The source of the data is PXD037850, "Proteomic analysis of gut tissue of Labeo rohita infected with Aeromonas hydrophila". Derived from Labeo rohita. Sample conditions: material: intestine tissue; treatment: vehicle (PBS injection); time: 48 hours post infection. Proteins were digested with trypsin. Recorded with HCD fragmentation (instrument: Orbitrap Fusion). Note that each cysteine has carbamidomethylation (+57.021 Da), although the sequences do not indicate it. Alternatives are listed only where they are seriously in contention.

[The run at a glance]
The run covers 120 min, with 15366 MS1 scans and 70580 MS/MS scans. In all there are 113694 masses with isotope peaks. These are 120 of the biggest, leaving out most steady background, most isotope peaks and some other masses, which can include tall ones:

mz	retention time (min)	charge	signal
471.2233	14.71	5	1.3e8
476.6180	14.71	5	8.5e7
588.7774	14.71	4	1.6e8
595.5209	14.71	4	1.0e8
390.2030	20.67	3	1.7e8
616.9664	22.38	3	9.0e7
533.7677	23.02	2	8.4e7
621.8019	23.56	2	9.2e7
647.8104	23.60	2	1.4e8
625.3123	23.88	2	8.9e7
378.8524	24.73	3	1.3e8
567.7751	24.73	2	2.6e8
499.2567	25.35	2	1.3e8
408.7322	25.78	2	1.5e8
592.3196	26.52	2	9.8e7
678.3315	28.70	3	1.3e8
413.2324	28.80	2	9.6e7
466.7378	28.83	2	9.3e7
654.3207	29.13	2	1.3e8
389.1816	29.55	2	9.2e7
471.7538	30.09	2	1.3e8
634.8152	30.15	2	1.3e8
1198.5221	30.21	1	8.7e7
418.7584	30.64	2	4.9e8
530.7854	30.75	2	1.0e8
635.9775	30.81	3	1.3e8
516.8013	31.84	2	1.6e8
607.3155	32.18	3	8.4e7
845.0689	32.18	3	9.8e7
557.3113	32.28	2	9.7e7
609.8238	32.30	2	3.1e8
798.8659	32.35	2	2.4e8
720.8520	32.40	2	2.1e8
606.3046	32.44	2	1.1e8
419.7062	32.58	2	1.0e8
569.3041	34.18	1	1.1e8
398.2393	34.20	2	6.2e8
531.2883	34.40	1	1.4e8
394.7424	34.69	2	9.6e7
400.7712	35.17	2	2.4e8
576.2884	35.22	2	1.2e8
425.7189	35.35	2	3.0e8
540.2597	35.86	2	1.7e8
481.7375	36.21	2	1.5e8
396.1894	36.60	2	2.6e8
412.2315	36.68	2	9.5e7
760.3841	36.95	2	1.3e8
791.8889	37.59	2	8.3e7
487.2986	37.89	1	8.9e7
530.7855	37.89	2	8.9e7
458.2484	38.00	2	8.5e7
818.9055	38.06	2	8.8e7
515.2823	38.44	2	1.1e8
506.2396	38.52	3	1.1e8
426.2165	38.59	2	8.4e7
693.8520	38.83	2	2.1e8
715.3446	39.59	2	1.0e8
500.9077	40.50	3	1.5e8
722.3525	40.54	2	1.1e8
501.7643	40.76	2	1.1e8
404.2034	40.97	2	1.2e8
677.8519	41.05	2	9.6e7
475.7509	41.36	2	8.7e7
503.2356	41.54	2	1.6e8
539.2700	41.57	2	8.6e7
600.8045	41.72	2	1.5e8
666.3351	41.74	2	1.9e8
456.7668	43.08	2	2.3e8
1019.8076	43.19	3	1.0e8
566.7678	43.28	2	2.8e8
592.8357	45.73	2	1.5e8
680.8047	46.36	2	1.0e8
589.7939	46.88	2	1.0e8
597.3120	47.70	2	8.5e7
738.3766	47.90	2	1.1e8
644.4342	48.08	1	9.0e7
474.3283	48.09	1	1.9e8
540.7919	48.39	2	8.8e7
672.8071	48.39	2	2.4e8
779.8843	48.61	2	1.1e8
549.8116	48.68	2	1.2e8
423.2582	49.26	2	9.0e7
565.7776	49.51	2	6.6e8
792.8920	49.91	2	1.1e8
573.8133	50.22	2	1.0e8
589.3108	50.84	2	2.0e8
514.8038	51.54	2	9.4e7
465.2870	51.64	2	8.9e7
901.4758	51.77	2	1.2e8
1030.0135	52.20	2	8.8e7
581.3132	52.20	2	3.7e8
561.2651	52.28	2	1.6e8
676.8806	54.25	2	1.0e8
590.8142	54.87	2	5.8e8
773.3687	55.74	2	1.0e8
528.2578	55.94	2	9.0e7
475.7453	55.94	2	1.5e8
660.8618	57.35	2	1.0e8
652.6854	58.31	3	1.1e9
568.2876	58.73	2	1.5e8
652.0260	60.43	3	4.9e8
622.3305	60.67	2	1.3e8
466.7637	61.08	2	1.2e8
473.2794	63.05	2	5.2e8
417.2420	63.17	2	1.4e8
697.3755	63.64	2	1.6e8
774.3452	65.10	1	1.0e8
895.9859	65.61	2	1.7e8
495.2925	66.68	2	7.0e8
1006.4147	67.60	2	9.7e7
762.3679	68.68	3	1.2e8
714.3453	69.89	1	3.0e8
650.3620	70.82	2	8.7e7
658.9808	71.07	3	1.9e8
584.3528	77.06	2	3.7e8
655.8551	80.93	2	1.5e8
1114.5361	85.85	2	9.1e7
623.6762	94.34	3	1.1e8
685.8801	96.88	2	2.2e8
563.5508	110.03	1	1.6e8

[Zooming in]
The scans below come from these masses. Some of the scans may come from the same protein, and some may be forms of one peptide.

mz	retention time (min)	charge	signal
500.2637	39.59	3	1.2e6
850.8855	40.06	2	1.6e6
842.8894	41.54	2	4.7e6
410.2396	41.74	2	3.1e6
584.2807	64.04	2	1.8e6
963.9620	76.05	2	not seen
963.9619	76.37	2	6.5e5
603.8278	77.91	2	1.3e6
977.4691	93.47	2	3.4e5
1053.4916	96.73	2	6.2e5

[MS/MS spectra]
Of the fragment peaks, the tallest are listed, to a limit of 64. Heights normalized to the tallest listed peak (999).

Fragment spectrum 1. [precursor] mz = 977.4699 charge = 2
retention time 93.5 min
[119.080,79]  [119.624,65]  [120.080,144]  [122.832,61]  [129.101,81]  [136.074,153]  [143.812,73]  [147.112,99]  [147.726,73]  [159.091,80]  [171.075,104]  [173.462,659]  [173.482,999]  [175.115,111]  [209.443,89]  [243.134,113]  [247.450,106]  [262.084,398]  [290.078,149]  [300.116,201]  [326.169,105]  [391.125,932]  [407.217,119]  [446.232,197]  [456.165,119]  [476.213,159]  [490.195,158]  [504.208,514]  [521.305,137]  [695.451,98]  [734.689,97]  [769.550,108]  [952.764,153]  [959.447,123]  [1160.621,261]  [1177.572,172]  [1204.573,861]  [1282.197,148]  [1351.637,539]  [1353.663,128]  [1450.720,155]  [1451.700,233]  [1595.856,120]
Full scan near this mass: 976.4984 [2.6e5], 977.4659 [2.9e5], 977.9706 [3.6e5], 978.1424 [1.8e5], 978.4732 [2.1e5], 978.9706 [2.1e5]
Assigned peaks: b3+ = 391.125 | y10+ = 1204.573 | y11+ = 1351.637 | b4+ = 504.208 | b2+ = 262.084 | a4+ = 476.213 | y12+ = 1450.720 | imm. F = 120.080 | y4+ = 521.305 | y1+ = 147.112 | y1-H2O+ = 129.101
Rank 1: TCEIVFPDQDDLLNFK - probable, 90%

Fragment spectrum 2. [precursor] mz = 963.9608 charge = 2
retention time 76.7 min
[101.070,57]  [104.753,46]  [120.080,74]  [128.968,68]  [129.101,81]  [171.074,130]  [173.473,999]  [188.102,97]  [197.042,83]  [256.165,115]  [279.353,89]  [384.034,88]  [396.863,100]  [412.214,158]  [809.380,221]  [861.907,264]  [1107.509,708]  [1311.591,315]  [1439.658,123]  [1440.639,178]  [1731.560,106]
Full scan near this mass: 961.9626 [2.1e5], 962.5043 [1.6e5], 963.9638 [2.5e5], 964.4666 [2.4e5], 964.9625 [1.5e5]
Assigned peaks: y10+ = 1107.509 | y12+ = 1311.591 | y16++ = 861.907 | y7+ = 809.380 | int. P(ox)GIQ = 412.214 | int. P(ox)G = 171.074 | y13+ = 1439.658 | imm. F = 120.080 | imm. Q = 101.070
Rank 1: GFP(ox)GIQGFP(ox)GQP(ox)GFYGPR - unlikely, 35%; none of these - likely, 65%

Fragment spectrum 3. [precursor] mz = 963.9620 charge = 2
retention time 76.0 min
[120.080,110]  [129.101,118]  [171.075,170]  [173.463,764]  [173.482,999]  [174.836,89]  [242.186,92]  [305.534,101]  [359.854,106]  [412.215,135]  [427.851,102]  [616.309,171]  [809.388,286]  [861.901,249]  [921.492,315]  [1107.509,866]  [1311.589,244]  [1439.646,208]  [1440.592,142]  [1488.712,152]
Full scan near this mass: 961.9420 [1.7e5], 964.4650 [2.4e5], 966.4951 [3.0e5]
Assigned peaks: y10+ = 1107.509 | y7+ = 809.388 | y16++ = 861.901 | y12+ = 1311.589 | y13+ = 1439.646 | b6+ = 616.309 | int. P(ox)GIQ = 412.215 | imm. F = 120.080
Rank 1: GFP(ox)GIQGFP(ox)GQP(ox)GFYGPR - unlikely, 35%; none of these - likely, 65%

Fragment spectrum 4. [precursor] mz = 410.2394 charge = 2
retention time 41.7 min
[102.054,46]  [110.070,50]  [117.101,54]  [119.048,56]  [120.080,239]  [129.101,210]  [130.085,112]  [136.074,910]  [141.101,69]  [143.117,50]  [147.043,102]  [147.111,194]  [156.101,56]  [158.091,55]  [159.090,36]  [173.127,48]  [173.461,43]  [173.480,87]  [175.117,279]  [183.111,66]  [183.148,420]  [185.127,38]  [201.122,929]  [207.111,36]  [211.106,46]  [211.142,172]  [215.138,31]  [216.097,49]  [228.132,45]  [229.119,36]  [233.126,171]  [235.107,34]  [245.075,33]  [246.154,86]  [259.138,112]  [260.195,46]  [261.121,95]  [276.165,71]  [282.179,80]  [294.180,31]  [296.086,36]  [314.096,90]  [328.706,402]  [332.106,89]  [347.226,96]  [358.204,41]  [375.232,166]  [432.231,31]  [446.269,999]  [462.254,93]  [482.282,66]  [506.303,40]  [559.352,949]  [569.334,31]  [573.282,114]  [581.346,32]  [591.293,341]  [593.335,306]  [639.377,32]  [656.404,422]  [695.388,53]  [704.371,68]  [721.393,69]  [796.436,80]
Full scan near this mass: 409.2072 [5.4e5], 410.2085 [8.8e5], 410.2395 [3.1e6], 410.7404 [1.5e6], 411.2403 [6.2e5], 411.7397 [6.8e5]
Assigned peaks: y4+ = 446.269 | y5+ = 559.352 | int. VT = 201.122 | imm. Y = 136.074 | y6+ = 656.404 | int. PL-CO = 183.148 | y6++ = 328.706 | y1+ = 175.117 | int. PL = 211.142 | a2+ = 233.126 | y3+ = 375.232 | y2-NH3+ = 259.138 | b2+ = 261.121 | int. PLA = 282.179 | y2+ = 276.165 | int. VT-H2O = 183.111 | y1-NH3+ = 158.091 | int. VT-CO = 173.127 | y3-NH3+ = 358.204 | int. LA = 185.127 | y6-NH3+ = 639.377
Rank 1: YPLAVTR - confident, 99%
Probably co-isolated: YGVITNVHVAR/3 at m/z 410.23, with y2+ = 246.154 | y4+ = 482.282 | y5+ = 581.346 | y6+ = 695.388 | y7+ = 796.436

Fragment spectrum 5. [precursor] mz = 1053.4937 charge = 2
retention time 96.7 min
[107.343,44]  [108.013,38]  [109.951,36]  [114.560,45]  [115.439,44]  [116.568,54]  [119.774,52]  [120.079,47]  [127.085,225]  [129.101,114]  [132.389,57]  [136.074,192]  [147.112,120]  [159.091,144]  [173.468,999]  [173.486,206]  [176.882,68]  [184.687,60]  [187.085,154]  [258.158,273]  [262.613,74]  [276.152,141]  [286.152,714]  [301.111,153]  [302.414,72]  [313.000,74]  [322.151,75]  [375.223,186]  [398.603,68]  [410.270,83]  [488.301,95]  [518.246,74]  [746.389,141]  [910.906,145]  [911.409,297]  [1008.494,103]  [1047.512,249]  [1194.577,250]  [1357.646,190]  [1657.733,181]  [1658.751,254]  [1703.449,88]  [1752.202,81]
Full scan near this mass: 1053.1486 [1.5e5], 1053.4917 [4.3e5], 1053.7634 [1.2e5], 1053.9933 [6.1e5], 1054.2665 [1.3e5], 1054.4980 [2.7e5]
Assigned peaks: b2+ = 286.152 | y15++ isotope = 911.409 | a2+ = 258.158 | y10+ = 1194.577 | y9+ = 1047.512 | imm. Y = 136.074 | y11+ = 1357.646 | y3+ = 375.223 | y14+ = 1657.733 | int. N(deam)GQ = 301.111 | y15++ = 910.906 | imm. W = 159.091 | y2+ = 276.152 | y6+ = 746.389 | y1+ = 147.112 | y1-H2O+ = 129.101 | y4+ = 488.301 | imm. F = 120.079
Rank 1: VWYN(deam)GQYFDSVEELVEK - probable, 85%; none of these - unlikely, 15%

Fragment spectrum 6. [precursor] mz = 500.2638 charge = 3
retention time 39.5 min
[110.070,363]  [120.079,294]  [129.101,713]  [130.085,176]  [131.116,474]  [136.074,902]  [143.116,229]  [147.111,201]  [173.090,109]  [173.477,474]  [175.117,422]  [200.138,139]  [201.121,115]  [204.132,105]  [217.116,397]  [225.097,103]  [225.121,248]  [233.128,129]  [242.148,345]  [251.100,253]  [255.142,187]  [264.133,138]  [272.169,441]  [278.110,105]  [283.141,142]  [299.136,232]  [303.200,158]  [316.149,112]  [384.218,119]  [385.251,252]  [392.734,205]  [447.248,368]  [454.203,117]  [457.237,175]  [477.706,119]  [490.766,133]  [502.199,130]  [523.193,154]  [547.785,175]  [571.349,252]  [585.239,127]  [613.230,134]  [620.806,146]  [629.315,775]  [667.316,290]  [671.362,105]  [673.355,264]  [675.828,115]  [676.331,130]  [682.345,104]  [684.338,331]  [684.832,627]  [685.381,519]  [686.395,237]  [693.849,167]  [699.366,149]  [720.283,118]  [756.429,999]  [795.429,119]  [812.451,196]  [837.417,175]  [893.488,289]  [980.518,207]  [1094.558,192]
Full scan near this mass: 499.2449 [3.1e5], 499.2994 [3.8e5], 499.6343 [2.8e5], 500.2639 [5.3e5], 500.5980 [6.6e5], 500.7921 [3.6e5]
Assigned peaks: y7+ = 756.429 | imm. Y = 136.074 | y11++ = 629.315 | y12-NH3++ = 684.832 | y2+ = 272.169 | y1+ = 175.117 | y8++ = 447.248 | imm. H = 110.070 | b2+ = 242.148 | y12-H2O++ = 684.338 | y8+ = 893.488 | y3+ = 385.251 | y5+ = 571.349 | b2-NH3+ = 225.121 | y9+ = 980.518 | y10+ = 1094.558 | y2-NH3+ = 255.142 | y10++ = 547.785 | y11-NH3++ = 620.806 | y9++ = 490.766 | int. YNSH = 502.199 | int. YN = 278.110 | int. SH = 225.097
Rank 1: IQYNSHANSVLPR - confident, 99%

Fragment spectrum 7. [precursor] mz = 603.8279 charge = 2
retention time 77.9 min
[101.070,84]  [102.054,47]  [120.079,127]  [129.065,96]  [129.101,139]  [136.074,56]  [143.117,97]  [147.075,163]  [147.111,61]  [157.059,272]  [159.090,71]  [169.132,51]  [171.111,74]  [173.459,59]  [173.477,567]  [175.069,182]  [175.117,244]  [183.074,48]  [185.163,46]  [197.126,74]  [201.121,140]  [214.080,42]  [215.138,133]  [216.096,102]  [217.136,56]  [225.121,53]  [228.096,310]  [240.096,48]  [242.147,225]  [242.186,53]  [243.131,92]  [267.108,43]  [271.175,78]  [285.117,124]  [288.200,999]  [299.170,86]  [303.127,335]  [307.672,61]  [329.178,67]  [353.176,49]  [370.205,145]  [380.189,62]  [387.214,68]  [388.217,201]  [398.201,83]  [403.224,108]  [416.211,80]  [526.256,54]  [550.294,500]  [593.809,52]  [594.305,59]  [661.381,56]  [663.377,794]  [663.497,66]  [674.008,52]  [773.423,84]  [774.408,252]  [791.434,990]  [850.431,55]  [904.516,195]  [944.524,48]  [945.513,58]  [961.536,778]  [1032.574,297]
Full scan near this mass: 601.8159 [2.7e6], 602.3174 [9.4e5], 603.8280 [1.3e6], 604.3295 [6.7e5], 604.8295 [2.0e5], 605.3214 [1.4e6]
Assigned peaks: y2+ = 288.200 | y6+ = 791.434 | y5+ = 663.377 | y8+ = 961.536 | y4+ = 550.294 | b4+ = 303.127 | b3-H2O+ = 228.096 | y9+ = 1032.574 | b2-H2O+ = 157.059 | y6-NH3+ = 774.408 | y1+ = 175.117 | int. LQ = 242.147 | a5+ = 388.217 | y7+ = 904.516 | b2+ = 175.069 | a2+ = 147.075 | int. AGLQ = 370.205 | imm. F = 120.079 | b4-H2O+ = 285.117 | y3+ = 403.224 | int. SAG = 216.096 | int. GL-CO = 143.117 | int. AG = 129.065 | int. GLQ = 299.170 | y6-H2O+ = 773.423 | imm. Q = 101.070 | b5-H2O+ = 398.201 | b5+ = 416.211 | y2-NH3+ = 271.175 | int. GL = 171.111 | y6-H2O++ = 387.214 | int. SAGL = 329.178 | b6-H2O+ = 526.256
Rank 1: SSAGLQIFDLR - confident, 99%

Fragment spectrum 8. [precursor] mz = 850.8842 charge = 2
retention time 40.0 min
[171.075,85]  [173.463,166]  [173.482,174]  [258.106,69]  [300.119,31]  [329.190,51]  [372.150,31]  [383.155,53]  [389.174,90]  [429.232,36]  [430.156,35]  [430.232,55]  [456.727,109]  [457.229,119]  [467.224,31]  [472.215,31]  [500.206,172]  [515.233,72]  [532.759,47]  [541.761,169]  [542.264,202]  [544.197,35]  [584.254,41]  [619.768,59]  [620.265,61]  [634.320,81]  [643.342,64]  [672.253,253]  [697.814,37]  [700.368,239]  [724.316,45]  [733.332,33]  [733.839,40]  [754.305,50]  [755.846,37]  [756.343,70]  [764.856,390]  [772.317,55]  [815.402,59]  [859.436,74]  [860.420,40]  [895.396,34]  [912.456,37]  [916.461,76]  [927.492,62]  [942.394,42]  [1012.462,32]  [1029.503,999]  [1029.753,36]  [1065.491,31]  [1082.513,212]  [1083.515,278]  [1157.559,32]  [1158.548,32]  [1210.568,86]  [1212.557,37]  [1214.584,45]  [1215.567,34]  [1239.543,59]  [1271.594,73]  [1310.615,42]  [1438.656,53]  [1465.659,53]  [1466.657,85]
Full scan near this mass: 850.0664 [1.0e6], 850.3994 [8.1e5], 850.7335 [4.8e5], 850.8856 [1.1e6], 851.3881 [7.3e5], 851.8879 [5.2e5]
Assigned peaks: y10+ = 1029.503 | y16++ = 764.856 | b8+ = 672.253 | int. P(ox)GSGGQ = 500.206 | y6+ = 634.320 | y9+ = 916.461 | y8+ = 859.436 | y13+ = 1271.594 | y16-NH3++ = 756.343 | a3+ = 258.106 | y4+ = 430.232 | y3+ = 329.190 | y12+ = 1214.584 | y16-H2O++ = 755.846 | b5+ = 430.156 | b7+ = 544.197 | y11+ = 1157.559 | int. P(ox)GSGG = 372.150
Rank 1: GDP(ox)GSGGQP(ox)GPQGFTGPR - likely, 70%; none of these - unlikely, 30%

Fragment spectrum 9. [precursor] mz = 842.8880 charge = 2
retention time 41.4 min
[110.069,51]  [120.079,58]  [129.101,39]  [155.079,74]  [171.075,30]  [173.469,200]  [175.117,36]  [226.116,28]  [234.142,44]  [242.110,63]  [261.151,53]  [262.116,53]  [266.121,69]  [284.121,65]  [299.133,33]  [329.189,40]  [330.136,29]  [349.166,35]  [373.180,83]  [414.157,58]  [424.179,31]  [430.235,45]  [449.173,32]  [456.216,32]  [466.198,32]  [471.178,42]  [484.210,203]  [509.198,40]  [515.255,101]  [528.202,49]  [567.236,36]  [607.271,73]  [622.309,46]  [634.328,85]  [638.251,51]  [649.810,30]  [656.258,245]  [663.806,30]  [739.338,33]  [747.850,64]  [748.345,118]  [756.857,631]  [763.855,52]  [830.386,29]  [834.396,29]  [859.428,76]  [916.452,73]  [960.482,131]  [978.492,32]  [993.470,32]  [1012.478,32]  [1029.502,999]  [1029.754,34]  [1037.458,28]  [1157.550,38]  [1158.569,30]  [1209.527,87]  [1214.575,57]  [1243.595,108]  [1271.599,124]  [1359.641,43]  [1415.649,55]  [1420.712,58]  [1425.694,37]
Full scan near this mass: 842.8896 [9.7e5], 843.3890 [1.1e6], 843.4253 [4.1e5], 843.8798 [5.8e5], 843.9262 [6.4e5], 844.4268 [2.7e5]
Assigned peaks: y10+ = 1029.502 | y16++ = 756.857 | b8+ = 656.258 | int. PGSGGQ = 484.210 | y13+ = 1271.599 | y16-NH3++ = 748.345 | y10++ = 515.255 | y6+ = 634.328 | y8+ = 859.428 | int. PG = 155.079 | y9+ = 916.452 | y16-H2O++ = 747.850 | a3+ = 242.110 | b5+ = 414.157 | imm. F = 120.079 | y12+ = 1214.575 | y15+ = 1415.649 | b8-H2O+ = 638.251 | b7+ = 528.202 | y4+ = 430.235 | b6+ = 471.178 | y3+ = 329.189 | y11+ = 1157.550 | y1+ = 175.117 | int. GQP(ox) = 299.133 | y10-NH3+ = 1012.478 | int. P(ox)G = 171.075 | int. SGGQ = 330.136 | int. PQ = 226.116
Rank 1: GDPGSGGQP(ox)GPQGFTGPR - probable, 90%

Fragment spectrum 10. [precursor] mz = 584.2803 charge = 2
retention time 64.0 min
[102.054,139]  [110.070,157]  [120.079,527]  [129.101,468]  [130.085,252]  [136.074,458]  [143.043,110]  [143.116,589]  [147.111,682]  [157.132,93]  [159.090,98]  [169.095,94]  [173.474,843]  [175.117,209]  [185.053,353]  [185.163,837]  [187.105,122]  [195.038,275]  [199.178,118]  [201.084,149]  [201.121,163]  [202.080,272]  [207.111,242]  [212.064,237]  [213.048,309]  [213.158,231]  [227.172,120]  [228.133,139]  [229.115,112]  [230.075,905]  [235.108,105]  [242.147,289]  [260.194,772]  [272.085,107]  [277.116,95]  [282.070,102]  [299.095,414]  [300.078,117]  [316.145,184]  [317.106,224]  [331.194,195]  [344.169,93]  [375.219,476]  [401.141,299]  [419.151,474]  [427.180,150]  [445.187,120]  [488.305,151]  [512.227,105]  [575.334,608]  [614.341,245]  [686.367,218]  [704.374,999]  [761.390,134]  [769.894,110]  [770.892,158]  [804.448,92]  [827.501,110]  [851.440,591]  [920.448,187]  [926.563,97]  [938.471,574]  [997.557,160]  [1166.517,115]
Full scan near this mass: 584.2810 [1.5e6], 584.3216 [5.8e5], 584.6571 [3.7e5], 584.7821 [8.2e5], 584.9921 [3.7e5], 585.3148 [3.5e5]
Assigned peaks: y6+ = 704.374 | b2+ = 230.075 | y2+ = 260.194 | y1+ = 147.111 | y5+ = 575.334 | y7+ = 851.440 | y8+ = 938.471 | imm. F = 120.079 | y3+ = 375.219 | y1-H2O+ = 129.101 | b3-H2O+ = 299.095 | b2-NH3+ = 213.048 | a2+ = 202.080 | y1-NH3+ = 130.085 | b2-H2O+ = 212.064 | b3+ = 317.106 | y6-H2O+ = 686.367 | int. SID = 316.145 | int. SI = 201.121 | y4+ = 488.305 | imm. E = 102.054 | int. ESID = 445.187 | b3-NH3+ = 300.078 | int. ID = 229.115 | int. FE = 277.116
Rank 1: DNSFESIDLK - confident, 99%

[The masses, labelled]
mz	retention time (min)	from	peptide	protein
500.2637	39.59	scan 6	IQYNSHANSVLPR	Amine oxidase (A0A498MBD9)
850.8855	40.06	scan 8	GDP(ox)GSGGQP(ox)GPQGFTGPR (uncertain)	Collagen alpha-6(IV) chain-like isoform X1 (A0A498NL83), if the peptide is right
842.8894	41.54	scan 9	GDPGSGGQP(ox)GPQGFTGPR	Collagen alpha-6(IV) chain-like isoform X1 (A0A498NL83)
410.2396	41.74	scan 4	YPLAVTR	Amine oxidase (A0A498MBD9)
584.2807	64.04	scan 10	DNSFESIDLK	Amine oxidase (A0A498MBD9)
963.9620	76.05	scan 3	GFP(ox)GIQGFP(ox)GQP(ox)GFYGPR (only a guess)	Collagen alpha-6(IV) chain-like isoform X1 (A0A498NL83), if the peptide is right
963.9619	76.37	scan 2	GFP(ox)GIQGFP(ox)GQP(ox)GFYGPR (only a guess)	Collagen alpha-6(IV) chain-like isoform X1 (A0A498NL83), if the peptide is right
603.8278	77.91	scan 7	SSAGLQIFDLR	Amine oxidase (A0A498MBD9)
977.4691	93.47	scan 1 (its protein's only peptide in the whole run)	TCEIVFPDQDDLLNFK	NEDD8-conjugating enzyme UBC12 (A0A498MC44) (rests on one peptide)
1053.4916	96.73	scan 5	VWYN(deam)GQYFDSVEELVEK	Amine oxidase (A0A498MBD9)

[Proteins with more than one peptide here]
- Scans 4, 5, 6, 7 and 10: 5 peptides of Amine oxidase (ROHU_028460, A0A498MBD9). These scans cover residues 235-251, 319-329, 515-524, 585-597 and 610-616 of its 742 residues.